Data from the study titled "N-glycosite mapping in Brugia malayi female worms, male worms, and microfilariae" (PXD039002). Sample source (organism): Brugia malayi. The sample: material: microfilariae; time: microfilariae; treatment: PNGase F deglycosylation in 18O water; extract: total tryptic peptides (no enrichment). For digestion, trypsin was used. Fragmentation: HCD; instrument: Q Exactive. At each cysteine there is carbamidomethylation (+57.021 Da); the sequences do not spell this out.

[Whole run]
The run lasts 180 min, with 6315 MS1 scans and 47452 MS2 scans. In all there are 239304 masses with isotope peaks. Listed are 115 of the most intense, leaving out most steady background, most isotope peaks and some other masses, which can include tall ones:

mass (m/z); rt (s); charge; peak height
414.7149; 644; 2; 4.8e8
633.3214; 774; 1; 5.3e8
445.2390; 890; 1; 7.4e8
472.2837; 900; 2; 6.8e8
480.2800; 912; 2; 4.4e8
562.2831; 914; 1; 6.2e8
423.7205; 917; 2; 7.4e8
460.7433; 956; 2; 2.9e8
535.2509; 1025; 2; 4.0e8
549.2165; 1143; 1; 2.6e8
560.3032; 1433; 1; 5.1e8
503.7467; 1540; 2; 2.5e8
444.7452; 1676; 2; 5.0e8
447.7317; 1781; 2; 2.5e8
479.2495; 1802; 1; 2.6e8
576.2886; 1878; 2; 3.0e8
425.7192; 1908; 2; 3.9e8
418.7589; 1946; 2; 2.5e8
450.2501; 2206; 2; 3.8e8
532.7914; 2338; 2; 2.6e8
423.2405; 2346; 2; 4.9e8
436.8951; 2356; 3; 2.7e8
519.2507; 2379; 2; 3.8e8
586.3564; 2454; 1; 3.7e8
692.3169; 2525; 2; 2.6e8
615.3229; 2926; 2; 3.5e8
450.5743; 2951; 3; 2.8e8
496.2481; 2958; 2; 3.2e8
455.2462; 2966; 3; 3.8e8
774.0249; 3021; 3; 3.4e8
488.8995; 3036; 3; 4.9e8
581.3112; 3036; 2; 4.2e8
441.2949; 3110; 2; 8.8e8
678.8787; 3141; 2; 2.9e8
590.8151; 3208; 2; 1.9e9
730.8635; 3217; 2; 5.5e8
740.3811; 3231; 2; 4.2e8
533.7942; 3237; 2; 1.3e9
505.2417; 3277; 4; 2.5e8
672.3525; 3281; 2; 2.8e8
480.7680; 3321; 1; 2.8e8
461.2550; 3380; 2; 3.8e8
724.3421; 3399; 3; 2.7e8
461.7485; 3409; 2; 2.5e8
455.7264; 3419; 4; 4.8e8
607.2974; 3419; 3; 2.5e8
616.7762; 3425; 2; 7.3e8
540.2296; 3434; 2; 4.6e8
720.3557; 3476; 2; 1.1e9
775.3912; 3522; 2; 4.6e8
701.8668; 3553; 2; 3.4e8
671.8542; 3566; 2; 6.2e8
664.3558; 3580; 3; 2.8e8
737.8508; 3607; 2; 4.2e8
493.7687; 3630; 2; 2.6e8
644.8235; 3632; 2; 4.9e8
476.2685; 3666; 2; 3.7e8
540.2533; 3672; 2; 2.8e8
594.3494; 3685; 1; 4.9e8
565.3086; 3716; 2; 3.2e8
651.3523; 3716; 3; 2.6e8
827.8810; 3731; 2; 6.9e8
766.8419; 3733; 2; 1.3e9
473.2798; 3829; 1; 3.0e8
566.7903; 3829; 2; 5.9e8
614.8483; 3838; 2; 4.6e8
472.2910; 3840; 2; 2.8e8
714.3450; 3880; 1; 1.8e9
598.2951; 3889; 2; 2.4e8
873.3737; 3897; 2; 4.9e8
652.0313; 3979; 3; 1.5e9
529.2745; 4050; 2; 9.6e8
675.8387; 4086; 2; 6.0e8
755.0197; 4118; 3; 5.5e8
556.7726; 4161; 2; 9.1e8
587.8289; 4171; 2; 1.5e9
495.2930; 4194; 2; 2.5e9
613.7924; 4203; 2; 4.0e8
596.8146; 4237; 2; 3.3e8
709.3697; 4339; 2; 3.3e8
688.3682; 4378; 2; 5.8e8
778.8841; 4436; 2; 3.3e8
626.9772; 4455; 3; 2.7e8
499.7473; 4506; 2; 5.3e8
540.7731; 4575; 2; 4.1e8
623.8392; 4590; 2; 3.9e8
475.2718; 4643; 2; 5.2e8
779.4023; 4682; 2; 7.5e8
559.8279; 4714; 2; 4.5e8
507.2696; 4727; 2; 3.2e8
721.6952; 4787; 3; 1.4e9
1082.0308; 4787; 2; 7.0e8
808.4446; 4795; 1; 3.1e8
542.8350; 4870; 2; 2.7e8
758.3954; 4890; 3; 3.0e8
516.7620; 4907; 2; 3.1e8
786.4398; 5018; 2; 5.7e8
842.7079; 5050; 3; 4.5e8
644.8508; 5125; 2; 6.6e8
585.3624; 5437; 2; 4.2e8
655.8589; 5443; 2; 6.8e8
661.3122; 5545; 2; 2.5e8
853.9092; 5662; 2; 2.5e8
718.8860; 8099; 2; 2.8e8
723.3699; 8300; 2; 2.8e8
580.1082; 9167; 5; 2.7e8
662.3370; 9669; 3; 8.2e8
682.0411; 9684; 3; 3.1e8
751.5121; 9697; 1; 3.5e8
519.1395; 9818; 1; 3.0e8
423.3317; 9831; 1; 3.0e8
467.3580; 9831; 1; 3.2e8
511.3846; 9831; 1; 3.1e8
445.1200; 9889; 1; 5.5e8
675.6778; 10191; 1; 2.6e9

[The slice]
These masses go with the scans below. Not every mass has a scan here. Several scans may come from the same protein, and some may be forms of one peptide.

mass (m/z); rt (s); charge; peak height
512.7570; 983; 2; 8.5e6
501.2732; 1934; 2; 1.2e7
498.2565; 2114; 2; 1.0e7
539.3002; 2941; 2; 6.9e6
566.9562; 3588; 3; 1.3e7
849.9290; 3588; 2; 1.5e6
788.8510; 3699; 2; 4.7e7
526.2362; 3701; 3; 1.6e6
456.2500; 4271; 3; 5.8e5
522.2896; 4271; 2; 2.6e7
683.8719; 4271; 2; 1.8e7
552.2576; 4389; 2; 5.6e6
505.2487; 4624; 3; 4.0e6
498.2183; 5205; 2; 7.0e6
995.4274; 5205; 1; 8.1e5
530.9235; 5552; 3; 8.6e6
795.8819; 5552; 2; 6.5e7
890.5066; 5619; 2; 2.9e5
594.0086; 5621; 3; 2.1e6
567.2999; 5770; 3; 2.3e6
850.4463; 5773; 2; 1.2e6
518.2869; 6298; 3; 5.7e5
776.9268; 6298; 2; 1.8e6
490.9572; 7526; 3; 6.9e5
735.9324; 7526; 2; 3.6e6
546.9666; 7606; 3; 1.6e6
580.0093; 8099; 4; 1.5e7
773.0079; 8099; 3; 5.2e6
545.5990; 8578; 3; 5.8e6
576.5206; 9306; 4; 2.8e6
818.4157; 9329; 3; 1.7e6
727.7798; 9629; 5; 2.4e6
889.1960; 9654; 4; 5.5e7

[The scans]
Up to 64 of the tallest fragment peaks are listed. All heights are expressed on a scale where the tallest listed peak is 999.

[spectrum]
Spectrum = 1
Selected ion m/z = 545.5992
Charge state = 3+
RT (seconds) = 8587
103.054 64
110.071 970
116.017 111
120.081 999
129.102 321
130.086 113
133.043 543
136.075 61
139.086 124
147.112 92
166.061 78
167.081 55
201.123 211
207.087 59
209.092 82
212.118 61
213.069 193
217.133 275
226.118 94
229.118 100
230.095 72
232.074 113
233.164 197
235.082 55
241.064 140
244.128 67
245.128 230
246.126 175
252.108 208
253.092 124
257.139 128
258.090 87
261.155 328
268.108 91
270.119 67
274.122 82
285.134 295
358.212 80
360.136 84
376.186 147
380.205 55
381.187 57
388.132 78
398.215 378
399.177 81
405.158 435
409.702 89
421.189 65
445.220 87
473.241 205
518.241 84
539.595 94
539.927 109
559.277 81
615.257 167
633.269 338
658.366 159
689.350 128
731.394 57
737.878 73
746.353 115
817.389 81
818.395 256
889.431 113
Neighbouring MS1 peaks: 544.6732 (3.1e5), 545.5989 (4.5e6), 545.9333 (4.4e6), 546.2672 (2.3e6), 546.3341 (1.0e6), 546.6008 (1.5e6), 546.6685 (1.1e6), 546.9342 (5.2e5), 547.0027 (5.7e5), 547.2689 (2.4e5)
Peaks accounted for: 147.11 (y1 +K), 261.16 (y2 +N), 398.22 (y3 +H), 658.37 (y5 +LF), 818.40 (y6 +C), 409.70 (y6++), 889.43 (y7 +A), 445.22 (y7++), 559.28 (y9++ +DI), 689.35 (y11++ +FL), 737.88 (y12++ +P), 258.09 (b2 +CP), 405.16 (b3 +F), 518.24 (b4 +L), 633.27 (b5 +D), 746.35 (b6 +I), 817.39 (b7 +A), 129.10 (y1-H2O), 130.09 (y1-NH3), 244.13 (y2-NH3), 380.21 (y3-H2O), 381.19 (y3-NH3), 615.26 (b5-H2O), 133.04 (a1), 230.10 (a2), 539.60 (parent-H2O+++), 539.93 (parent-NH3+++), 201.12 (internal LD-CO), 217.13 (internal PF-CO), 229.12 (internal LD), 232.07 (internal AC), 245.13 (internal PF), 246.13 (internal CL-CO), 252.11 (internal HN), 257.14 (internal FH-CO), 274.12 (internal CL), 285.13 (internal FH), 358.21 (internal PFL), 376.19 (internal FLD), 399.18 (internal FHN), 421.19 (internal CLF), 473.24 (internal PFLD), 110.07 (Imm-H), 120.08 (Imm-F)
Shortlist:
1. CPFLDIACLFHNK	99%
Protein: ShTK domain containing protein (Bma-asp-4, A0A4E9FEQ9)

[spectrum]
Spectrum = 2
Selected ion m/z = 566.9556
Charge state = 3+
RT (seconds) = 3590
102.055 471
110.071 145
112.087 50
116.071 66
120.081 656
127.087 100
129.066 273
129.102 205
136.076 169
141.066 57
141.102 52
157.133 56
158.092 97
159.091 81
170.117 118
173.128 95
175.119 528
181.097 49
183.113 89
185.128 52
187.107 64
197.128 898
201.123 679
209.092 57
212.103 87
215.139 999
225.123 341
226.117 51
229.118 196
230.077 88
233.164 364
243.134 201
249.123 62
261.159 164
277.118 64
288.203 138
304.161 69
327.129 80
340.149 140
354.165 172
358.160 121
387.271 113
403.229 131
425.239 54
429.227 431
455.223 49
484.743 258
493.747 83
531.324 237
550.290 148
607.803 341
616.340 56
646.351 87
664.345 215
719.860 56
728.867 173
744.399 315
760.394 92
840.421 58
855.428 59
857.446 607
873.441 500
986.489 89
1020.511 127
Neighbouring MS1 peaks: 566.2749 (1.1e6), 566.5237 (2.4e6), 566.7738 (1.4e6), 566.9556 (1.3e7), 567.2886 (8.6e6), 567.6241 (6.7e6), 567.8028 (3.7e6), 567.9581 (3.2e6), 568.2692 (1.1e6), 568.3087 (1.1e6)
Peaks accounted for: 175.12 (y1 +R), 304.16 (y2 +E), 403.23 (y3 +V), 531.32 (y4 +K), 646.35 (y5 +D), 760.39 (y6 +N), 857.45 (y7 +P), 429.23 (y7++), 986.49 (y8 +E), 493.75 (y8++), 550.29 (y9++ +I), 607.80 (y10++ +D), 664.35 (y11++ +L), 728.87 (y12++ +E), 243.13 (b2 +EI), 158.09 (y1-NH3), 840.42 (y7-NH3), 484.74 (y8-H2O++), 719.86 (y12-H2O++), 225.12 (b2-H2O), 354.17 (b3-H2O), 102.06 (a1), 215.14 (a2), 201.12 (internal LD-CO), 212.10 (internal PN), 229.12 (internal LD), 230.08 (internal ND), 327.13 (internal PND), 340.15 (internal ELD-H2O), 358.16 (internal ELD), 455.22 (internal PNDK), 112.09 (Imm-R-NH3)
Shortlist:
1. EIELDIEPNDKVER	99%
Protein: Ubiquitin-like protein NEDD8 (bma-ned-8, A0A0J9Y5V7)

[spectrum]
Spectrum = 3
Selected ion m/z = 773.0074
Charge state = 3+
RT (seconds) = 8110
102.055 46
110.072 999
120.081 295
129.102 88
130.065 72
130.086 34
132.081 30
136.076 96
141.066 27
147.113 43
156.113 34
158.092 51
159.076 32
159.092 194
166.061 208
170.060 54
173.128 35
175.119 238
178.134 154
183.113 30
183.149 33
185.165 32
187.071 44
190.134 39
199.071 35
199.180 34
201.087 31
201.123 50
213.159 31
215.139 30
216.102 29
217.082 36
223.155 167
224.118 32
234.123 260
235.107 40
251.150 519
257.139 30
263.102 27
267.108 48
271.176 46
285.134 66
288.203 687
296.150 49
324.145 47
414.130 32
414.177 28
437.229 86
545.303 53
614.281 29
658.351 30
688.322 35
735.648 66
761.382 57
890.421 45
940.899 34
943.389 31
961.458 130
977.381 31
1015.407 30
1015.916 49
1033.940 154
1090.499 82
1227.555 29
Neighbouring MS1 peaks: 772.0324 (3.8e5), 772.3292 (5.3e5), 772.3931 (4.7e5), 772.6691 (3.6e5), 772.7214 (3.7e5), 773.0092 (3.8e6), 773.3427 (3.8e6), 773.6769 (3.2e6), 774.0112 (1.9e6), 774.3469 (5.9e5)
Peaks accounted for: 175.12 (y1 +R), 288.20 (y2 +I), 545.30 (y5 +AAD), 761.38 (y7 +SE), 890.42 (y8 +E), 961.46 (y9 +A), 1090.50 (y10 +E), 1227.56 (y11 +H), 614.28 (y11++), 940.90 (y16++), 1033.94 (y17++ +W), 251.15 (b2 +LH), 437.23 (b3 +W), 943.39 (b7), 1015.41 (b17++), 158.09 (y1-NH3), 271.18 (y2-NH3), 223.16 (a2), 159.08 (internal AD-CO), 187.07 (internal AD), 199.07 (internal ES-H2O), 201.09 (internal EA), 217.08 (internal ES), 235.11 (internal DF-CO), 257.14 (internal FH-CO), 263.10 (internal DF), 267.11 (internal HE), 285.13 (internal FH), 296.15 (internal HW-CO), 324.15 (internal HW), 414.18 (internal FHE), 102.06 (Imm-E), 110.07 (Imm-H), 120.08 (Imm-F), 159.09 (Imm-W), 1015.92 (b17++ 13C)
Shortlist:
1. LHWEDFDFHEAESEAADIR	99%
Protein: Cytosol aminopeptidase domain-containing protein (Bma-lap-2, A0A4E9FSX9)

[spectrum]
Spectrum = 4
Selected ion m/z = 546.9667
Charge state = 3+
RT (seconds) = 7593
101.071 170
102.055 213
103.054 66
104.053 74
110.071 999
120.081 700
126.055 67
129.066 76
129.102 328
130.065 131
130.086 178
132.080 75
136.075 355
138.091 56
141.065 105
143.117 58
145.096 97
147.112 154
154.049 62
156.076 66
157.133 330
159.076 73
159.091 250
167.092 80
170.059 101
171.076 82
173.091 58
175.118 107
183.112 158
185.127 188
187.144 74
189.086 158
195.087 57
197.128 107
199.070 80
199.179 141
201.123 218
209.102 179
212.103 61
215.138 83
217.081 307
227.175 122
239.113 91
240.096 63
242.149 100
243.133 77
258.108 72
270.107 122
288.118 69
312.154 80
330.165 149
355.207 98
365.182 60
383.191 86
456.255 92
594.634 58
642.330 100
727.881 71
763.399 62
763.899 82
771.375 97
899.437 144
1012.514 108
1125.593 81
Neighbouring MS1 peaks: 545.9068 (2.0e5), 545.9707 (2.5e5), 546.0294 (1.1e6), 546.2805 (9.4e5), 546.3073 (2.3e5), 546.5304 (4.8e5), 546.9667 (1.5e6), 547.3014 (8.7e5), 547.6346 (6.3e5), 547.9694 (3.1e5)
Peaks accounted for: 147.11 (y1 +K), 355.21 (y3 +HA), 456.26 (y4 +T), 642.33 (y5 +W), 771.38 (y6 +E), 899.44 (y7 +Q), 1012.51 (y8 +L), 1125.59 (y9 +L), 727.88 (y12++ +SEI), 763.40 (y13++ +A), 185.13 (b2 +LA), 129.10 (y1-H2O), 130.09 (y1-NH3), 201.12 (y2-NH3), 383.19 (b4-H2O), 157.13 (a2), 270.11 (internal ASE-H2O), 288.12 (internal ASE), 312.15 (internal SEI-H2O), 330.17 (internal SEI), 101.07 (Imm-Q), 102.06 (Imm-E), 110.07 (Imm-H), 159.09 (Imm-W), 763.90 (y13++ 13C)
Shortlist:
1. LASEILLQEWTHAK	99%
Protein: Eukaryotic translation initiation factor 3 subunit E (Bm1_11985, A8NY27)

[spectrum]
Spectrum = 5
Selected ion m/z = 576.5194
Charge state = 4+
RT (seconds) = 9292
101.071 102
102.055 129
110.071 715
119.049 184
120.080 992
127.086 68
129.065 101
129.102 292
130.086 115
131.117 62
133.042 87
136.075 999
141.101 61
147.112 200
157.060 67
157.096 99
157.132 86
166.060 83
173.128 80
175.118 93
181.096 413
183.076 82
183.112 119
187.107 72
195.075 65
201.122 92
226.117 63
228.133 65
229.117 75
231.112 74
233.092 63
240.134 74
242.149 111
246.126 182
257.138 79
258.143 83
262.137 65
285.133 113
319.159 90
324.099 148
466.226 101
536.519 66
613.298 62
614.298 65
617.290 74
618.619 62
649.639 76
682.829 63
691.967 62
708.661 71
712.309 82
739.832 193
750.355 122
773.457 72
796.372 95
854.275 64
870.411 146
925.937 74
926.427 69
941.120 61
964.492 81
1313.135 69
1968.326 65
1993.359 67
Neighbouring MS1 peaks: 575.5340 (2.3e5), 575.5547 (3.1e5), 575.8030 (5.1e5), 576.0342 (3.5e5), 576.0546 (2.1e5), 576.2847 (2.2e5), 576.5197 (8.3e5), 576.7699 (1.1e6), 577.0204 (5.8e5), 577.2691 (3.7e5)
Peaks accounted for: 147.11 (y1 +K), 262.14 (y2 +D), 319.16 (y3 +G), 466.23 (y4 +F), 613.30 (y5 +F), 750.36 (y6 +H), 964.49 (y8 +TI), 739.83 (y12++), 796.37 (y13++ +L), 324.10 (b2 +YC), 712.31 (b5 +LQF), 129.10 (y1-H2O), 130.09 (y1-NH3), 201.12 (internal LD-CO), 229.12 (internal LD), 242.15 (internal LQ), 257.14 (internal FH-CO), 285.13 (internal FH), 101.07 (Imm-Q), 110.07 (Imm-H), 120.08 (Imm-F), 133.04 (Imm-C(cam)), 136.08 (Imm-Y)
Shortlist:
1. YCLQFLDDFHTIHFFGDK	99%
Protein: Phosphomannomutase (Bm1_38705, A0A0H5SJM2)

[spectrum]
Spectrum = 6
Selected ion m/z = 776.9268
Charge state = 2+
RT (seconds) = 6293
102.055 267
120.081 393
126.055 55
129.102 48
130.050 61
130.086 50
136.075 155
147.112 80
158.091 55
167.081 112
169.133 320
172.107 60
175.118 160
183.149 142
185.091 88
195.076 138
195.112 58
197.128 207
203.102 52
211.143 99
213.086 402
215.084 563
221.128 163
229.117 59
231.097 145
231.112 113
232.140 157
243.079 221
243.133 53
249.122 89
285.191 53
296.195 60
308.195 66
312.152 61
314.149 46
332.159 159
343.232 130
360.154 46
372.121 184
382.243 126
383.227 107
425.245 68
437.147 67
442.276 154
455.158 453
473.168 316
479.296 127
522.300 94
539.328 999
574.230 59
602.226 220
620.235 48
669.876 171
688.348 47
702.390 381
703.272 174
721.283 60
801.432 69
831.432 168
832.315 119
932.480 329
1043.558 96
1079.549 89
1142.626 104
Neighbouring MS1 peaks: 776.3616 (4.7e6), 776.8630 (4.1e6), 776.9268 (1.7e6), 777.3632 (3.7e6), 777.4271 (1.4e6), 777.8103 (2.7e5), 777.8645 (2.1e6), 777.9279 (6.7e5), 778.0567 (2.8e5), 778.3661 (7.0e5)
Peaks accounted for: 147.11 (y1 +K), 343.23 (y3 +PV), 688.35 (y6 +ESE), 801.43 (y7 +L), 1043.56 (y9 +EI), 1142.63 (y10 +V), 669.88 (y12++ +PV), 312.15 (b3 +VDP), 129.10 (y1-H2O), 130.09 (y1-NH3), 102.06 (Imm-E)
Shortlist:
1. VDPVVEILESEPVK	90%
Protein: Eukaryotic translation initiation factor 3 subunit E (Bm1_11985, A8NY27)

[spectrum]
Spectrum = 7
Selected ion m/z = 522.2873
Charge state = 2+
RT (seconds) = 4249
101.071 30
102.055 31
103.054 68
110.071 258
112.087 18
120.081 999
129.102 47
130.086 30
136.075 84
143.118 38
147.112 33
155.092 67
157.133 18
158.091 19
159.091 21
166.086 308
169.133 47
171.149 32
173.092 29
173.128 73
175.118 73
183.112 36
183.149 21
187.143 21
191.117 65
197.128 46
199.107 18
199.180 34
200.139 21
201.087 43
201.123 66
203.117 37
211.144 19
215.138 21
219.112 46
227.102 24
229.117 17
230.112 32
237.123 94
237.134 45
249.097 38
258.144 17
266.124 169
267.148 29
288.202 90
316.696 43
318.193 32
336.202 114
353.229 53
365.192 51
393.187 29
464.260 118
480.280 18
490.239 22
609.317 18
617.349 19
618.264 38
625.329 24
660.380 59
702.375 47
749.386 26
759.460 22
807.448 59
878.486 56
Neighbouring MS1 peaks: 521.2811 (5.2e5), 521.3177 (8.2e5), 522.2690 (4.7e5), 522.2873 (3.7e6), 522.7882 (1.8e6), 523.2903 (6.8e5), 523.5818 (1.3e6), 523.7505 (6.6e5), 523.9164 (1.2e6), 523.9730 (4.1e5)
Peaks accounted for: 166.09 (y1 +F), 237.12 (y2 +A), 336.20 (b3 +VVH), 464.26 (b4 +Q), 660.38 (b6 +PV), 807.45 (b7 +F), 878.49 (b8 +A), 219.11 (y2-H2O), 318.19 (b3-H2O), 171.15 (a2), 169.13 (internal PV-CO), 197.13 (internal PV), 237.13 (internal VH), 266.12 (internal HQ), 365.19 (internal VHQ), 101.07 (Imm-Q), 110.07 (Imm-H), 120.08 (Imm-F)
Shortlist:
1. VVHQPVFAF	98%
Protein: ShTK domain containing protein (Bma-asp-4, A0A4E9FEQ9)

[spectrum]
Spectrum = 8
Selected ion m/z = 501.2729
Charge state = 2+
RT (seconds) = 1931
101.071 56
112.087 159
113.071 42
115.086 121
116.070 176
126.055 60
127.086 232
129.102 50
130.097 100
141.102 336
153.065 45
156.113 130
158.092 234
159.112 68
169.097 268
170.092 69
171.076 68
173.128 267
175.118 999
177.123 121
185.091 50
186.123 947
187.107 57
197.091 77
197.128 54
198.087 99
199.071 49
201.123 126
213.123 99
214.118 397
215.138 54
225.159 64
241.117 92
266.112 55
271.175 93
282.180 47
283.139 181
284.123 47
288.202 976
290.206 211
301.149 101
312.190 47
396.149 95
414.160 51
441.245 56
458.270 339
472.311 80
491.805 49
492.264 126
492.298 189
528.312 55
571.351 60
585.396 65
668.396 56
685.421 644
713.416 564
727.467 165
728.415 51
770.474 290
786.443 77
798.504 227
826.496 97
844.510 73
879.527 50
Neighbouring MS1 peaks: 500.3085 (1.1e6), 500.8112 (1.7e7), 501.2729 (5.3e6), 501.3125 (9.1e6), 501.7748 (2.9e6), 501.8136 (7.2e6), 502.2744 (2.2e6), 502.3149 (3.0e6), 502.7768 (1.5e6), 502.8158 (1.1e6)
Peaks accounted for: 175.12 (y1 +R), 458.27 (y4 +PSV), 571.35 (y5 +L), 786.44 (y7 +NT), 158.09 (y1-NH3), 441.25 (y4-NH3), 198.09 (b2-H2O), 199.07 (b2-NH3), 414.16 (b4-NH3), 101.07 (a1), 492.26 (parent-H2O++), 112.09 (Imm-R-NH3)
Shortlist:
1. QSNTLPSVR	99%
Protein: Cytosol aminopeptidase domain-containing protein (Bma-lap-2, A0A4E9FSX9)

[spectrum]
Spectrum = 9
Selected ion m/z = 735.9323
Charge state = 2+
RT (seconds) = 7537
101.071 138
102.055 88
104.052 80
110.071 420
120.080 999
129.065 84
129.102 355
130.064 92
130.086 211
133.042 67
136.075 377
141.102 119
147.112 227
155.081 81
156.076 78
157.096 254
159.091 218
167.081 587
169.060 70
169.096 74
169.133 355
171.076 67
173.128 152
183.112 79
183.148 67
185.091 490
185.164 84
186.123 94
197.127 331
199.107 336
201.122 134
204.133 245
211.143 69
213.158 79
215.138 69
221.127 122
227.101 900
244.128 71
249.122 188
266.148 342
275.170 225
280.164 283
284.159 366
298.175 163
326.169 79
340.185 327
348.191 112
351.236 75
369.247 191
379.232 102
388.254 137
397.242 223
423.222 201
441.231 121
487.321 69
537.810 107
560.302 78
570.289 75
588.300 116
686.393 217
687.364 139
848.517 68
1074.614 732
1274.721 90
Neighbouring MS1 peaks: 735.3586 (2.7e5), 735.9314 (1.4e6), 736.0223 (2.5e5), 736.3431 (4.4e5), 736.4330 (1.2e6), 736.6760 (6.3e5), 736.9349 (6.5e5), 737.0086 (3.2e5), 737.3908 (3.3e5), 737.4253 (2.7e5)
Peaks accounted for: 147.11 (y1 +K), 204.13 (y2 +G), 275.17 (y3 +A), 388.25 (y4 +I), 487.32 (y5 +V), 848.52 (y8 +ITF), 1074.61 (y10 +PE), 537.81 (y10++), 1274.72 (y12 +SL), 686.39 (y13++ +P), 197.13 (b2 +VP), 284.16 (b3 +S), 397.24 (b4 +L), 129.10 (y1-H2O), 130.09 (y1-NH3), 186.12 (y2-H2O), 266.15 (b3-H2O), 379.23 (b4-H2O), 169.13 (a2), 369.25 (a4), 280.16 (internal PSL-H2O), 298.18 (internal PSL), 340.19 (internal LPE), 348.19 (internal TFV), 441.23 (internal PEIT), 588.30 (internal PEITF), 687.36 (internal PEITFV), 102.06 (Imm-E), 120.08 (Imm-F)
Shortlist:
1. VPSLPEITFVIAGK	99%
Protein: ShTK domain containing protein (Bma-asp-4, A0A4E9FEQ9)

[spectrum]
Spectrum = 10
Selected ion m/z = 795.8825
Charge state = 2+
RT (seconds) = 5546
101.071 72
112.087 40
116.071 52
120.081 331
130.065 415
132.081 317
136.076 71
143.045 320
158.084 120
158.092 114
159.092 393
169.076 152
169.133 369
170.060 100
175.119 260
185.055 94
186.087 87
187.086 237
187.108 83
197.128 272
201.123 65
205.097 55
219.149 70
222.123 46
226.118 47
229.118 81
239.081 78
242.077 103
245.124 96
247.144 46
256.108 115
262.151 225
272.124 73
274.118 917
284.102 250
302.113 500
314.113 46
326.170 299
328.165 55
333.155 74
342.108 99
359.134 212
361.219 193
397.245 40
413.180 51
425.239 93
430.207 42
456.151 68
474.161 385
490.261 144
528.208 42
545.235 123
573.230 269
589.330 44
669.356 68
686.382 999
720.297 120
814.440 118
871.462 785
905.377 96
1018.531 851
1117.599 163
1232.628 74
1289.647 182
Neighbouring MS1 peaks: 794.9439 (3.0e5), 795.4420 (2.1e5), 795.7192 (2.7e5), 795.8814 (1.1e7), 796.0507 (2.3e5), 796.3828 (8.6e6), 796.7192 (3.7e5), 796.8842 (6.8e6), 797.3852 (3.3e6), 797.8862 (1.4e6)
Peaks accounted for: 175.12 (y1 +R), 262.15 (y2 +S), 361.22 (y3 +V), 490.26 (y4 +E), 589.33 (y5 +V), 686.38 (y6 +P), 814.44 (y7 +Q), 871.46 (y8 +G), 1018.53 (y9 +F), 1117.60 (y10 +V), 1232.63 (y11 +D), 1289.65 (y12 +G), 302.11 (b2 +DW), 359.13 (b3 +G), 474.16 (b4 +D), 573.23 (b5 +V), 720.30 (b6 +F), 905.38 (b8 +GQ), 158.09 (y1-NH3), 245.12 (y2-NH3), 669.36 (y6-NH3), 284.10 (b2-H2O), 456.15 (b4-H2O), 274.12 (a2), 545.24 (a5), 169.13 (internal PV-CO), 186.09 (internal GQ), 187.11 (internal VS), 197.13 (internal PV), 201.12 (internal VE-CO), 205.10 (internal FG), 219.15 (internal VF-CO), 226.12 (internal QP), 229.12 (internal VE), 247.14 (internal VF), 272.12 (internal GDV), 326.17 (internal PVE), 333.16 (internal FGQ), 425.24 (internal PVEV), 430.21 (internal FGQP), 101.07 (Imm-Q), 112.09 (Imm-R-NH3), 120.08 (Imm-F), 159.09 (Imm-W)
Shortlist:
1. DWGDVFGQPVEVSR	99%
Protein: Cytosol aminopeptidase domain-containing protein (Bma-lap-2, A0A4E9FSX9)

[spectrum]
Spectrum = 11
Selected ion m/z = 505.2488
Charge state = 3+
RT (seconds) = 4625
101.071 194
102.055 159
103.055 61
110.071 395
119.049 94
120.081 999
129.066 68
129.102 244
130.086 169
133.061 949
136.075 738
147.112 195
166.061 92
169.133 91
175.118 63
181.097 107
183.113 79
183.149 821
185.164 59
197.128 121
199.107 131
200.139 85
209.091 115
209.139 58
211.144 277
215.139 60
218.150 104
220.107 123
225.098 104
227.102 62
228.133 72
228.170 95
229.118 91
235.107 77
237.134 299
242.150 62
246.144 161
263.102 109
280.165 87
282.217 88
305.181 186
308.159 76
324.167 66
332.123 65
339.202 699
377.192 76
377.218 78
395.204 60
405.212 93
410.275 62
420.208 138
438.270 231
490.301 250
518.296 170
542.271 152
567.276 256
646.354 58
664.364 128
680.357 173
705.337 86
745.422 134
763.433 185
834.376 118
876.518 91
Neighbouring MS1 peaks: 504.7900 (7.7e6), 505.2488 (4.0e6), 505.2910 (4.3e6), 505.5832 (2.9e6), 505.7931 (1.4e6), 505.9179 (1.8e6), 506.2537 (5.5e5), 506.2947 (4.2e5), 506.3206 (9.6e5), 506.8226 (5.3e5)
Peaks accounted for: 147.11 (y1 +K), 218.15 (y2 +A), 305.18 (y3 +S), 420.21 (y4 +D), 567.28 (y5 +F), 680.36 (y6 +L), 237.13 (b2 +VH), 324.17 (b3 +S), 395.20 (b4 +A), 542.27 (b5 +F), 705.34 (b6 +Y), 834.38 (b7 +E), 129.10 (y1-H2O), 130.09 (y1-NH3), 200.14 (y2-H2O), 377.19 (b4-H2O), 209.14 (a2), 102.06 (Imm-E), 110.07 (Imm-H), 120.08 (Imm-F), 136.08 (Imm-Y)
Shortlist:
1. VHSAFYELFDSAK	99%
Protein: RNA polymerase II subunit A C-terminal domain phosphatase (bma-fcp-1, A0A0H5SGE9)

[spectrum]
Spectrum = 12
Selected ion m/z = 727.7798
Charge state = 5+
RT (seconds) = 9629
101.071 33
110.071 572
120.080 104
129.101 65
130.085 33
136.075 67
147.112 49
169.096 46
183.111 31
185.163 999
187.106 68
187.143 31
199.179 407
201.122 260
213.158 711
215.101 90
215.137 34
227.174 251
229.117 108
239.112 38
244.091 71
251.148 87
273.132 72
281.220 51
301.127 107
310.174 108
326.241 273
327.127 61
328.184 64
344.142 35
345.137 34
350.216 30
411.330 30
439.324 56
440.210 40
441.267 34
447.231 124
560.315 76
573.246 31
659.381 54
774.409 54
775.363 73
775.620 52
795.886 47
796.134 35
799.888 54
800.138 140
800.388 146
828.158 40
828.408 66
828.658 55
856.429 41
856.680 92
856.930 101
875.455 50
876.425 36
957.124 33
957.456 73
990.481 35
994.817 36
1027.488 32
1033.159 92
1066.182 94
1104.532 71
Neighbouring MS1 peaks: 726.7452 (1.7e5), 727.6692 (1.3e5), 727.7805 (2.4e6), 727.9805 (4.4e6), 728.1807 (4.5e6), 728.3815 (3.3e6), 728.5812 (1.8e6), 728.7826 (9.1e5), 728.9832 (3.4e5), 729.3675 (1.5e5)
Peaks accounted for: 147.11 (y1 +K), 310.17 (y2 +Y), 447.23 (y3 +H), 560.32 (y4 +L), 659.38 (y5 +V), 774.41 (y6 +D), 875.46 (y7 +T), 990.48 (y8 +D), 1104.53 (y9 +N), 957.12 (y24+++), 994.82 (y25+++ +L), 1033.16 (y26+++ +D), 1066.18 (y27+++ +V), 213.16 (b2 +LV), 326.24 (b3 +L), 439.32 (b4 +L), 129.10 (y1-H2O), 130.09 (y1-NH3), 185.16 (a2), 411.33 (a4), 187.11 (internal VD-CO), 187.14 (internal TL-CO), 199.18 (internal LL-CO), 201.12 (internal DL-CO), 215.10 (internal VD), 215.14 (internal TL), 227.17 (internal LL), 229.12 (internal DL), 239.11 (internal HT), 244.09 (internal DQ), 251.15 (internal IH), 273.13 (internal HY-CO), 301.13 (internal HY), 327.13 (internal DQT-H2O), 328.18 (internal LVD), 344.14 (internal DLD), 345.14 (internal DQT), 350.22 (internal VLH), 441.27 (internal LLVD), 101.07 (Imm-Q), 110.07 (Imm-H), 120.08 (Imm-F), 136.08 (Imm-Y), 957.46 (y24+++ 13C)
Shortlist:
1. LVLLVDLDQTLIHTTNHTFNLENDTDVLHYK	99%
Protein: RNA polymerase II subunit A C-terminal domain phosphatase (bma-fcp-1, A0A0H5SGE9)

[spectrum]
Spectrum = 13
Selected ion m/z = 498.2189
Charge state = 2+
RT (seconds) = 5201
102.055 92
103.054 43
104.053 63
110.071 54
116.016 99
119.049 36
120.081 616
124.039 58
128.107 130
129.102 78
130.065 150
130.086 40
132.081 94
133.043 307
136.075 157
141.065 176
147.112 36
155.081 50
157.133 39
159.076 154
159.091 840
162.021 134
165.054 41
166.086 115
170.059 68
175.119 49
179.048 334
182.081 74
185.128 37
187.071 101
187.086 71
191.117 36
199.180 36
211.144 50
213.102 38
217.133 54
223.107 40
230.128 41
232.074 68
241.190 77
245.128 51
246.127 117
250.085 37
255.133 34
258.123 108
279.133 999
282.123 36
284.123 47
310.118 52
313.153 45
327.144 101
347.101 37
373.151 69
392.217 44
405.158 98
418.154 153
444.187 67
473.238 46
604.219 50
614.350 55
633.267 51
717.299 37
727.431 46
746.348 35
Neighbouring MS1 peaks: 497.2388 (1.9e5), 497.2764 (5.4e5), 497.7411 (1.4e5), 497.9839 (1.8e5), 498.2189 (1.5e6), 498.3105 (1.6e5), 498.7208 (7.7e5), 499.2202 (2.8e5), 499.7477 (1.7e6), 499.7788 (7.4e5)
Relative to scan 1, this peptide measures about 639.35 Da lighter. Shared peaks include that scan's b3, b5 and b6. Moved by the same mass: scan 1's y6 to 179.05 (y1 here), y7 to 250.09 (y2 here).
Peaks accounted for: 179.05 (y1 +C), 250.09 (y2 +A), 405.16 (b3 +CPF), 633.27 (b5 +LD), 746.35 (b6 +I), 232.07 (y2-H2O), 133.04 (a1), 473.24 (internal PFLD), 120.08 (Imm-F)
Shortlist:
1. CPFLDIAC	95%
Protein: ShTK domain containing protein (Bma-asp-4, A0A4E9FEQ9)

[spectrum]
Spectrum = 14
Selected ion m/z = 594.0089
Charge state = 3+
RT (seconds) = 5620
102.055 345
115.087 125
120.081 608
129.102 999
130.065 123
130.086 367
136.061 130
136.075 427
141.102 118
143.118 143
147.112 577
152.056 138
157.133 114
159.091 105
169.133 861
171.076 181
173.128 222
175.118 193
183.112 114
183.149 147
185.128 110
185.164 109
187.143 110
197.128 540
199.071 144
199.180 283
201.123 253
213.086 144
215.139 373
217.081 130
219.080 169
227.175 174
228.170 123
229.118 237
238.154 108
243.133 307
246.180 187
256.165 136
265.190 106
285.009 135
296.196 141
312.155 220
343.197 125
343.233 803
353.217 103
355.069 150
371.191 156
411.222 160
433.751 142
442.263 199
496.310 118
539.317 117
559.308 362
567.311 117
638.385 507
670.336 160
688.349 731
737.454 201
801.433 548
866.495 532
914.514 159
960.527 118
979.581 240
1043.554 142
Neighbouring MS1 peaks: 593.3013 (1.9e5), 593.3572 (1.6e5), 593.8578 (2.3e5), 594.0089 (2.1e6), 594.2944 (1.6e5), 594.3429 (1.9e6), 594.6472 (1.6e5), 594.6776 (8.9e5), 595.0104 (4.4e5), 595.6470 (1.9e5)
Compared with scan 6, this peptide measures about 227.17 Da heavier. Shared peaks include scan 6's y1, y3, y6, y7 and y9. Moved by the same mass: scan 6's b3 to 539.32 (b5 here).
Peaks accounted for: 147.11 (y1 +K), 246.18 (y2 +V), 343.23 (y3 +P), 559.31 (y5 +SE), 688.35 (y6 +E), 801.43 (y7 +L), 914.51 (y8 +I), 1043.55 (y9 +E), 228.17 (b2 +VK), 442.26 (b4 +VD), 539.32 (b5 +P), 638.39 (b6 +V), 737.45 (b7 +V), 866.50 (b8 +E), 433.75 (b8++), 979.58 (b9 +I), 129.10 (y1-H2O), 130.09 (y1-NH3), 670.34 (y6-H2O), 296.20 (internal PVV), 312.16 (internal VDP), 343.20 (internal KVD), 411.22 (internal VDPV), 102.06 (Imm-E)
Shortlist:
1. VKVDPVVEILESEPVK	99%
Protein: Eukaryotic translation initiation factor 3 subunit E (Bm1_11985, A8NY27)

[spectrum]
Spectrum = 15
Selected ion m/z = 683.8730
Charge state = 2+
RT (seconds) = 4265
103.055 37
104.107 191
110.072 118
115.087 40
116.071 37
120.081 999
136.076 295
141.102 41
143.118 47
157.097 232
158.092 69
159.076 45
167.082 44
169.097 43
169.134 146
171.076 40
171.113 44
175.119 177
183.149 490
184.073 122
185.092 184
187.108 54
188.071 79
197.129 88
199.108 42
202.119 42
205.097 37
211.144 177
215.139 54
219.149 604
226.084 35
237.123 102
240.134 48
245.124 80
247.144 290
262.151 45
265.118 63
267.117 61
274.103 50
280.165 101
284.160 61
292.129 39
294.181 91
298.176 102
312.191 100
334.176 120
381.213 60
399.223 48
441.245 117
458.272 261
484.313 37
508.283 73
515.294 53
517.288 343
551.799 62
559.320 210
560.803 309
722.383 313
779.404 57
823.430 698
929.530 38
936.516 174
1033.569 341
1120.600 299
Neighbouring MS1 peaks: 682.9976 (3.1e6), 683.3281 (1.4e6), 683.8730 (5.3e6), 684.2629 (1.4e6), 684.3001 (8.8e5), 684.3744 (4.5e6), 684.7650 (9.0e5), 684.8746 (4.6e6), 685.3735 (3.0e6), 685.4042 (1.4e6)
Peaks accounted for: 175.12 (y1 +R), 262.15 (y2 +S), 458.27 (y4 +PV), 559.32 (y5 +T), 722.38 (y6 +Y), 823.43 (y7 +T), 936.52 (y8 +I), 1033.57 (y9 +P), 517.29 (y9++), 1120.60 (y10 +S), 560.80 (y10++), 247.14 (b2 +FV), 334.18 (b3 +S), 158.09 (y1-NH3), 245.12 (y2-NH3), 441.25 (y4-NH3), 508.28 (y9-H2O++), 551.80 (y10-H2O++), 219.15 (a2), 157.10 (internal SP-CO), 167.08 (internal SP-H2O), 169.10 (internal VS-H2O), 169.13 (internal PV-CO), 171.11 (internal TP-CO), 183.15 (internal PI-CO), 185.09 (internal SP), 187.11 (internal VS), 197.13 (internal PV), 199.11 (internal TP), 211.14 (internal PI), 215.14 (internal IT), 237.12 (internal TY-CO), 265.12 (internal TY), 280.17 (internal SPI-H2O), 284.16 (internal VSP), 294.18 (internal PIT-H2O), 298.18 (internal SPI), 312.19 (internal PIT), 399.22 (internal SPIT), 120.08 (Imm-F), 136.08 (Imm-Y)
Shortlist:
1. FVSPITYTPVSR	99%
Protein: ShTK domain containing protein (Bma-asp-4, A0A4E9FEQ9)

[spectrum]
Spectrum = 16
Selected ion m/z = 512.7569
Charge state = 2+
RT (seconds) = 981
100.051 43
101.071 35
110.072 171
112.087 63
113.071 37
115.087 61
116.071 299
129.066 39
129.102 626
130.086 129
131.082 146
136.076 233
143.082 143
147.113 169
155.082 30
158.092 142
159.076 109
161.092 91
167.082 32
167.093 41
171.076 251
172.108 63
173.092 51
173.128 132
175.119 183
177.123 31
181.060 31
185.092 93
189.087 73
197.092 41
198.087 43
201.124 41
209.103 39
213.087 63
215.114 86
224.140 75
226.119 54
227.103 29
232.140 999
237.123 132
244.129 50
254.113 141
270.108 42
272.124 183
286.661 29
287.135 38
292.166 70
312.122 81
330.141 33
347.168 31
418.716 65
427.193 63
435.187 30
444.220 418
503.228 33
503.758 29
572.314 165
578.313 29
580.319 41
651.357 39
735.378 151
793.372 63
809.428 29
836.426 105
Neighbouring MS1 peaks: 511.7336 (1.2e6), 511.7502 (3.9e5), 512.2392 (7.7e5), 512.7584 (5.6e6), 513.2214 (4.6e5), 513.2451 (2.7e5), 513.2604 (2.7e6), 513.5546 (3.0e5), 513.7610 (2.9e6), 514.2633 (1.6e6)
Peaks accounted for: 175.12 (y1 +R), 232.14 (y2 +G), 347.17 (y3 +D), 444.22 (y4 +P), 572.31 (y5 +K), 286.66 (y5++), 735.38 (y6 +Y), 836.43 (y7 +T), 418.72 (y7++), 189.09 (b2 +ST), 793.37 (b7), 158.09 (y1-NH3), 215.11 (y2-NH3), 330.14 (y3-NH3), 427.19 (y4-NH3), 171.08 (b2-H2O), 272.12 (b3-H2O), 435.19 (b4-H2O), 161.09 (a2), 185.09 (internal PD-CO), 213.09 (internal PD), 270.11 (internal PDG), 292.17 (internal YK), 112.09 (Imm-R-NH3), 136.08 (Imm-Y)
Shortlist:
1. STTYKPDGR	99%
Protein: ShTK domain containing protein (Bma-asp-4, A0A4E9FEQ9)

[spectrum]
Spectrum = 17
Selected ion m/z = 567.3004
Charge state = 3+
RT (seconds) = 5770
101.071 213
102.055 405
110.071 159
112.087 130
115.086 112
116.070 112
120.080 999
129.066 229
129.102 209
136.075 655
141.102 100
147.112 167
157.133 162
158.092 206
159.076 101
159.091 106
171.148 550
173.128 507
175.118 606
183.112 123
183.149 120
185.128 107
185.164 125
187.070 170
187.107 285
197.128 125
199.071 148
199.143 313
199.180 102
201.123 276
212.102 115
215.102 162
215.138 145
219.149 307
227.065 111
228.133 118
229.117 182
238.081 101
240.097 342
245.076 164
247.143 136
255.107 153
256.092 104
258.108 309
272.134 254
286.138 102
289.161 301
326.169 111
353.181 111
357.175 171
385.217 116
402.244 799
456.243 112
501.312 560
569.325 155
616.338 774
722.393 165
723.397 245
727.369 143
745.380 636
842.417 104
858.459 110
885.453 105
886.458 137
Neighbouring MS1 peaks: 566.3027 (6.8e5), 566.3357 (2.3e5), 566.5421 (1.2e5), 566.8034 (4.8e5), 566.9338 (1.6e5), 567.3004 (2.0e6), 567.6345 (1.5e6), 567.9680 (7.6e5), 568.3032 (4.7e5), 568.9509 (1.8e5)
Peaks accounted for: 175.12 (y1 +R), 289.16 (y2 +N), 402.24 (y3 +L), 501.31 (y4 +V), 616.34 (y5 +D), 745.38 (y6 +E), 858.46 (y7 +L), 199.14 (b2 +VV), 456.24 (b4 +EQ), 569.33 (b5 +L), 842.42 (b8 +GES), 158.09 (y1-NH3), 272.13 (y2-NH3), 385.22 (y3-NH3), 727.37 (y6-H2O), 171.15 (a2), 357.18 (internal VEQ), 101.07 (Imm-Q), 102.06 (Imm-E), 112.09 (Imm-R-NH3)
Shortlist:
1. VVEQLGESLEDVLNR	99%
Protein: Phosphomannomutase (Bm1_38705, A0A0H5SJM2)

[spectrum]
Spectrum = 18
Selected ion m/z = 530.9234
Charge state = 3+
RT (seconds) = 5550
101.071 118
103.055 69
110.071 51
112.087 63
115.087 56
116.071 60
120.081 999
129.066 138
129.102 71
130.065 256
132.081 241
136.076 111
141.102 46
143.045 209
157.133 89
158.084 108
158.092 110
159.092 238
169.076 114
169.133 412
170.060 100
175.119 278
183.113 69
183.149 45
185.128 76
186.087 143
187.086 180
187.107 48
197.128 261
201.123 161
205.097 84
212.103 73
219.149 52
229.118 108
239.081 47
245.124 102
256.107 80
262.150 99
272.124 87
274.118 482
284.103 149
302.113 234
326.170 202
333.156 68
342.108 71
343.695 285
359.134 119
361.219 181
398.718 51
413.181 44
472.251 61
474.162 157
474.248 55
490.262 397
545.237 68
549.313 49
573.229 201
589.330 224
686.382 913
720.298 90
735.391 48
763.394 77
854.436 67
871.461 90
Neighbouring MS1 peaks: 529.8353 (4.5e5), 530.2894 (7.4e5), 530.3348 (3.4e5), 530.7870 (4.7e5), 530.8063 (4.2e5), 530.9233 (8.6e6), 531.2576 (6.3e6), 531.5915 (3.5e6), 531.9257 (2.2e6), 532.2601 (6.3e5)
The same neutral mass as scan 10, at another charge and at about the same time. Recurring here: scan 10's b6, y1, y2, y3, y4, y5, y6 and y8.
Peaks accounted for: 175.12 (y1 +R), 262.15 (y2 +S), 361.22 (y3 +V), 490.26 (y4 +E), 589.33 (y5 +V), 686.38 (y6 +P), 343.70 (y6++), 871.46 (y8 +GQ), 302.11 (b2 +DW), 359.13 (b3 +G), 474.16 (b4 +D), 573.23 (b5 +V), 720.30 (b6 +F), 158.09 (y1-NH3), 245.12 (y2-NH3), 472.25 (y4-H2O), 398.72 (y7-H2O++), 854.44 (y8-NH3), 284.10 (b2-H2O), 274.12 (a2), 545.24 (a5), 169.13 (internal PV-CO), 186.09 (internal GQ), 187.11 (internal VS), 197.13 (internal PV), 201.12 (internal VE-CO), 205.10 (internal FG), 229.12 (internal VE), 272.12 (internal GDV), 326.17 (internal PVE), 333.16 (internal FGQ), 101.07 (Imm-Q), 112.09 (Imm-R-NH3), 120.08 (Imm-F), 159.09 (Imm-W)
Shortlist:
1. DWGDVFGQPVEVSR	99%
Protein: Cytosol aminopeptidase domain-containing protein (Bma-lap-2, A0A4E9FSX9)

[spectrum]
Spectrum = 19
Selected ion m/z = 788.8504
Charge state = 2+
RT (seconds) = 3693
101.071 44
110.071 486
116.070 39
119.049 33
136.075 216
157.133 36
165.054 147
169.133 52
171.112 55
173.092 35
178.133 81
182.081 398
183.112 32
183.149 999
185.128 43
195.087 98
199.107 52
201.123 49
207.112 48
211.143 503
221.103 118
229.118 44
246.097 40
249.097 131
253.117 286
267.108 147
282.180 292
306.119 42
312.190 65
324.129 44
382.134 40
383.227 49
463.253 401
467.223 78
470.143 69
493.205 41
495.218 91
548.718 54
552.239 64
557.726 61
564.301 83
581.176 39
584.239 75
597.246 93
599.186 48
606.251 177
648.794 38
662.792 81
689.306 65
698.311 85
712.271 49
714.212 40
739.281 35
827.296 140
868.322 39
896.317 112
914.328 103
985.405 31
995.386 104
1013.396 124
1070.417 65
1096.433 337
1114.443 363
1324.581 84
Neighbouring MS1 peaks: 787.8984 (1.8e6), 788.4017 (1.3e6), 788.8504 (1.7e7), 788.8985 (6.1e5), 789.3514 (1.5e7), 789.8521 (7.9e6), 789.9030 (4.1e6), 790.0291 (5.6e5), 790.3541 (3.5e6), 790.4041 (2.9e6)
Peaks accounted for: 182.08 (y1 +Y), 253.12 (y2 +A), 463.25 (y4 +PI), 564.30 (y5 +T), 229.12 (b2 +LD), 495.22 (b4 +EH), 552.24 (b5 +G), 712.27 (b6 +C), 827.30 (b7 +D), 914.33 (b8 +S), 1013.40 (b9 +V), 1114.44 (b10 +T), 557.73 (b10++), 606.25 (b11++ +P), 1324.58 (b12 +I), 662.79 (b12++), 698.31 (b13++ +A), 896.32 (b8-H2O), 995.39 (b9-H2O), 1096.43 (b10-H2O), 548.72 (b10-H2O++), 597.25 (b11-H2O++), 689.31 (b13-H2O++), 201.12 (a2), 467.22 (a4), 985.41 (a9), 157.13 (internal IA-CO), 171.11 (internal TP-CO), 183.15 (internal PI-CO), 185.13 (internal IA), 195.09 (internal HG), 199.11 (internal TP), 211.14 (internal PI), 249.10 (internal EH-H2O), 267.11 (internal EH), 282.18 (internal PIA), 306.12 (internal EHG-H2O), 312.19 (internal TPI), 324.13 (internal EHG), 382.13 (internal DEH), 383.23 (internal TPIA), 470.14 (internal HGCD), 110.07 (Imm-H), 136.08 (Imm-Y)
Shortlist:
1. LDEHGCDSVTPIAY	99%
Protein: Cytosol aminopeptidase domain-containing protein (Bma-lap-2, A0A4E9FSX9)

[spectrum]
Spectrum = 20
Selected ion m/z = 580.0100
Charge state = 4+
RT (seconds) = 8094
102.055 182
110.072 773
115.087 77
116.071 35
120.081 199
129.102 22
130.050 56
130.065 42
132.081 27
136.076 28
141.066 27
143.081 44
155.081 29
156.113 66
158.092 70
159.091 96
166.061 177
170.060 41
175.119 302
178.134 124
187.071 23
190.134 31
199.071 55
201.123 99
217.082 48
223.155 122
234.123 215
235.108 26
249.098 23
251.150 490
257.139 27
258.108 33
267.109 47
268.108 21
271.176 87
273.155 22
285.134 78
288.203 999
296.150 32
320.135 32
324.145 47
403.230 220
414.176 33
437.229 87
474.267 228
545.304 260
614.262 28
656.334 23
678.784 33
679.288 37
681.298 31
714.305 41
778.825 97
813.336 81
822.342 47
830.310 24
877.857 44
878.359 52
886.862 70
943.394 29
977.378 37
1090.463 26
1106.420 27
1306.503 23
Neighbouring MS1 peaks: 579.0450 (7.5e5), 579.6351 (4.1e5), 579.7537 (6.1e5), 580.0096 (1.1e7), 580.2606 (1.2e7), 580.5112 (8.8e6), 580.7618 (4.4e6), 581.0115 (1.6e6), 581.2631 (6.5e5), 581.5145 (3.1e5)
The same neutral mass as scan 3, at another charge and at about the same time. Shared peaks include that scan's b2, b3, b7, y1, y2 and y5.
Peaks accounted for: 175.12 (y1 +R), 288.20 (y2 +I), 403.23 (y3 +D), 474.27 (y4 +A), 545.30 (y5 +A), 273.16 (y5++), 251.15 (b2 +LH), 437.23 (b3 +W), 681.30 (b5 +ED), 943.39 (b7 +FD), 1090.46 (b8 +F), 614.26 (b9++ +H), 678.78 (b10++ +E), 714.31 (b11++ +A), 778.83 (b12++ +E), 822.34 (b13++ +S), 886.86 (b14++ +E), 158.09 (y1-NH3), 271.18 (y2-NH3), 656.33 (y6-H2O), 813.34 (b13-H2O++), 877.86 (b14-H2O++), 223.16 (a2), 115.09 (internal AA-CO), 143.08 (internal AA), 187.07 (internal AD), 199.07 (internal ES-H2O), 217.08 (internal ES), 249.10 (internal HE-H2O), 257.14 (internal FH-CO), 258.11 (internal AAD), 267.11 (internal HE), 285.13 (internal FH), 296.15 (internal HW-CO), 324.15 (internal HW), 414.18 (internal FHE), 102.06 (Imm-E), 110.07 (Imm-H), 120.08 (Imm-F), 159.09 (Imm-W), 679.29 (b10++ 13C), 878.36 (b14-H2O++ 13C)
Shortlist:
1. LHWEDFDFHEAESEAADIR	99%
Protein: Cytosol aminopeptidase domain-containing protein (Bma-lap-2, A0A4E9FSX9)

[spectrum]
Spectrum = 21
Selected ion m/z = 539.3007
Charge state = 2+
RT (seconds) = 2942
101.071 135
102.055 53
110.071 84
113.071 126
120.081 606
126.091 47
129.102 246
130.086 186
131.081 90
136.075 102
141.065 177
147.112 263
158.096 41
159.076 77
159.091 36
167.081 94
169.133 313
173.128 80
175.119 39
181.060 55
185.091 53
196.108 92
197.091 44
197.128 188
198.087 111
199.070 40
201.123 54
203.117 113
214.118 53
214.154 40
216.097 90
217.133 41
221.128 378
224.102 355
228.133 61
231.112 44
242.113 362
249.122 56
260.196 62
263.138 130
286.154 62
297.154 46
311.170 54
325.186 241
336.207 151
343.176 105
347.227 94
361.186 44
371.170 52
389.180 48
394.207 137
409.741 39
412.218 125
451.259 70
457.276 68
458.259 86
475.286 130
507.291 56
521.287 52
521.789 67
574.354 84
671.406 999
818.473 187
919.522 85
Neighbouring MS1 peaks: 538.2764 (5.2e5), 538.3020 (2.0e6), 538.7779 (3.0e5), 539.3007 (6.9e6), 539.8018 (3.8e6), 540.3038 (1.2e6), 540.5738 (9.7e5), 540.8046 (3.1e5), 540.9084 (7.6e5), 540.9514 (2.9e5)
Peaks accounted for: 147.11 (y1 +K), 260.20 (y2 +I), 347.23 (y3 +S), 475.29 (y4 +Q), 574.35 (y5 +V), 671.41 (y6 +P), 336.21 (y6++), 818.47 (y7 +F), 409.74 (y7++), 919.52 (y8 +T), 159.08 (b2 +GT), 129.10 (y1-H2O), 130.09 (y1-NH3), 457.28 (y4-H2O), 458.26 (y4-NH3), 451.26 (y8-H2O++), 141.07 (b2-H2O), 242.11 (b3-H2O), 389.18 (b4-H2O), 131.08 (a2), 169.13 (internal PV-CO), 173.13 (internal SI-CO), 197.13 (internal PV), 198.09 (internal QS-H2O), 201.12 (internal SI), 216.10 (internal QS), 221.13 (internal TF-CO), 228.13 (internal VQ), 231.11 (internal TF-H2O), 249.12 (internal TF), 325.19 (internal PVQ), 412.22 (internal PVQS), 101.07 (Imm-Q), 120.08 (Imm-F)
Shortlist:
1. GTTFPVQSIK	99%
Protein: Phosphomannomutase (Bm1_38705, A0A0H5SJM2)

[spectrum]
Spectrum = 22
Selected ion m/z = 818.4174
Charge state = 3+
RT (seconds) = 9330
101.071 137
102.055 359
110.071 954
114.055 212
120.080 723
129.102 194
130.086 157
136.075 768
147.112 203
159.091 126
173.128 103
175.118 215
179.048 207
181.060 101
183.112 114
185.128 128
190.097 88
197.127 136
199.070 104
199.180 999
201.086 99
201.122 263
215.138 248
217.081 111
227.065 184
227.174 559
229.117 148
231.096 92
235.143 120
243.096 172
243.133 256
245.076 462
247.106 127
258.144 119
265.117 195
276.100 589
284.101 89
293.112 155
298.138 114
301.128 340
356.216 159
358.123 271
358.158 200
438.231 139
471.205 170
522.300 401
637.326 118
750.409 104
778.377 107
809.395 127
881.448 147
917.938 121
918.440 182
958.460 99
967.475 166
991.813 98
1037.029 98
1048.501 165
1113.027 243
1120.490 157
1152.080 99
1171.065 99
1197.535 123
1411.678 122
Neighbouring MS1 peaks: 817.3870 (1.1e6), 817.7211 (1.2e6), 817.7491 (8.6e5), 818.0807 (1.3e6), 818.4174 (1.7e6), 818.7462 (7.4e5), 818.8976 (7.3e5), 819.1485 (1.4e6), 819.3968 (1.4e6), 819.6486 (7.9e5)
Peaks accounted for: 175.12 (y1 +R), 522.30 (y4 +SLF), 637.33 (y5 +D), 750.41 (y6 +L), 881.45 (y7 +M), 1048.50 (y18++), 1113.03 (y19++ +E), 227.17 (b2 +IL), 356.22 (b3 +E), 958.46 (y17-NH3++), 199.18 (a2), 102.06 (Imm-E), 110.07 (Imm-H), 120.08 (Imm-F), 136.08 (Imm-Y)
Shortlist:
1. ILEYVTANHGLTEEMLDSLFR at M+2	90%
Protein: Eukaryotic translation initiation factor 3 subunit E (Bm1_11985, A8NY27)

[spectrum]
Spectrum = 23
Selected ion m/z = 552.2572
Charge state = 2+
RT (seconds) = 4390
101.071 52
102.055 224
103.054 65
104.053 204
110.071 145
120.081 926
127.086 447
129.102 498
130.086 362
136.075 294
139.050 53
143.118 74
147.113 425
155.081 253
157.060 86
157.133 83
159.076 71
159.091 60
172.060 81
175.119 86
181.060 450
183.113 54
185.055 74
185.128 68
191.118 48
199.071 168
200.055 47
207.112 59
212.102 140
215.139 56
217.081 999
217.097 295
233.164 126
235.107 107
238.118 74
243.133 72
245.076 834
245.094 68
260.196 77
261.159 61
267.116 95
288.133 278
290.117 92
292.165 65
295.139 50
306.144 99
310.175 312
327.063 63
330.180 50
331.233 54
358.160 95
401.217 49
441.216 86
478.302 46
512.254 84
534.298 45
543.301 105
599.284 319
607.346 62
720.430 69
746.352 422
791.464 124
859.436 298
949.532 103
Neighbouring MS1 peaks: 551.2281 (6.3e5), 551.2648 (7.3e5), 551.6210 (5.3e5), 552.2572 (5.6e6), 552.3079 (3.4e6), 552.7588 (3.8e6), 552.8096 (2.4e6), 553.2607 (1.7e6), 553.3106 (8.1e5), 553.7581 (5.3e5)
Peaks accounted for: 147.11 (y1 +K), 310.18 (y2 +Y), 441.22 (y3 +M), 512.25 (y4 +A), 599.28 (y5 +S), 746.35 (y6 +F), 859.44 (y7 +L), 245.08 (b2 +DE), 358.16 (b3 +L), 129.10 (y1-H2O), 130.09 (y1-NH3), 292.17 (y2-H2O), 217.08 (a2), 159.08 (internal SA), 207.11 (internal FS-CO), 215.14 (internal EL-CO), 217.10 (internal FS-H2O), 233.16 (internal LF-CO), 235.11 (internal FS), 243.13 (internal EL), 261.16 (internal LF), 288.13 (internal FSA-H2O), 290.12 (internal SAM), 306.14 (internal FSA), 102.06 (Imm-E), 104.05 (Imm-M), 120.08 (Imm-F), 136.08 (Imm-Y)
Shortlist:
1. DELFSAMYK	99%
Protein: RNA polymerase II subunit A C-terminal domain phosphatase (bma-fcp-1, A0A0H5SGE9)

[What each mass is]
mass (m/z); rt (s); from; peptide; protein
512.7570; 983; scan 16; STTYKPDGR; Bma-asp-4
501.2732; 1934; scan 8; QSNTLPSVR; Bma-lap-2
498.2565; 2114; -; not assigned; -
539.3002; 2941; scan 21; GTTFPVQSIK; Phosphomannomutase (A0A0H5SJM2)
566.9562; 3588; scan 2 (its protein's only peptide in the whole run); EIELDIEPNDKVER; bma-ned-8 (rests on one peptide)
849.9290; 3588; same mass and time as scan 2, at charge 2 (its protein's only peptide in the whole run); EIELDIEPNDKVER; bma-ned-8 (rests on one peptide)
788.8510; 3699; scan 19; LDEHGCDSVTPIAY; Bma-lap-2
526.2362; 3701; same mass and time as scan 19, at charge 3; LDEHGCDSVTPIAY; Bma-lap-2
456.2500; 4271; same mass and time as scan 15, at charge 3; FVSPITYTPVSR; Bma-asp-4
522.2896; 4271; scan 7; VVHQPVFAF; Bma-asp-4
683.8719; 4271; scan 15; FVSPITYTPVSR; Bma-asp-4
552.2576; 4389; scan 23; DELFSAMYK; bma-fcp-1
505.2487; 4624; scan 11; VHSAFYELFDSAK; bma-fcp-1
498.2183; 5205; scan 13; CPFLDIAC; Bma-asp-4
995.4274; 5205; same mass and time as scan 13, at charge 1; CPFLDIAC; Bma-asp-4
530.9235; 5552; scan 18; DWGDVFGQPVEVSR; Bma-lap-2
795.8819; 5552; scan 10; DWGDVFGQPVEVSR; Bma-lap-2
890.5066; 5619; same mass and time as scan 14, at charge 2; VKVDPVVEILESEPVK; Bm1_11985
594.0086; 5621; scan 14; VKVDPVVEILESEPVK; Bm1_11985
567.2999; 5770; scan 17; VVEQLGESLEDVLNR; Phosphomannomutase (A0A0H5SJM2)
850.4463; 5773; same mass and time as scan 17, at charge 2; VVEQLGESLEDVLNR; Phosphomannomutase (A0A0H5SJM2)
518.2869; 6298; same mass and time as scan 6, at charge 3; VDPVVEILESEPVK; Bm1_11985
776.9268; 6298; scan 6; VDPVVEILESEPVK; Bm1_11985
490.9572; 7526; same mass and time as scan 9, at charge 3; VPSLPEITFVIAGK; Bma-asp-4
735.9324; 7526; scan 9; VPSLPEITFVIAGK; Bma-asp-4
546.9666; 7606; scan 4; LASEILLQEWTHAK; Bm1_11985
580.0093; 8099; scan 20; LHWEDFDFHEAESEAADIR; Bma-lap-2
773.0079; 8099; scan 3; LHWEDFDFHEAESEAADIR; Bma-lap-2
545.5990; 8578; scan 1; CPFLDIACLFHNK; Bma-asp-4
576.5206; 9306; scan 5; YCLQFLDDFHTIHFFGDK; Phosphomannomutase (A0A0H5SJM2)
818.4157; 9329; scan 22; ILEYVTANHGLTEEMLDSLFR at M+2; Bm1_11985
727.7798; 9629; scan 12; LVLLVDLDQTLIHTTNHTFNLENDTDVLHYK; bma-fcp-1
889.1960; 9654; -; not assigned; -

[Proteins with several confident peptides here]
- Scans 1, 7, 9, 13, 15 and 16: 6 peptides of ShTK domain containing protein (Bma-asp-4, A0A4E9FEQ9). These scans cover residues 139-151, 157-165, 241-249, 273-284 and 350-363 of its 461 residues.
- Scans 3, 8, 10, 18, 19 and 20: 4 peptides of Cytosol aminopeptidase domain-containing protein (Bma-lap-2, A0A4E9FSX9). These scans cover residues 399-440 and 458-471 of its 510 residues.
- Scans 4, 6, 14 and 22: 4 peptides of Eukaryotic translation initiation factor 3 subunit E (Bm1_11985, A8NY27). These scans cover residues 83-98, 111-131 and 171-184 of its 440 residues.
- Scans 5, 17 and 21: 3 peptides of Phosphomannomutase (Bm1_38705, A0A0H5SJM2). These scans cover residues 53-67, 83-92 and 195-212 of its 250 residues.
- Scans 11, 12 and 23: 3 peptides of RNA polymerase II subunit A C-terminal domain phosphatase (bma-fcp-1, A0A0H5SGE9). These scans cover residues 147-177, 237-245 and 330-342 of its 576 residues.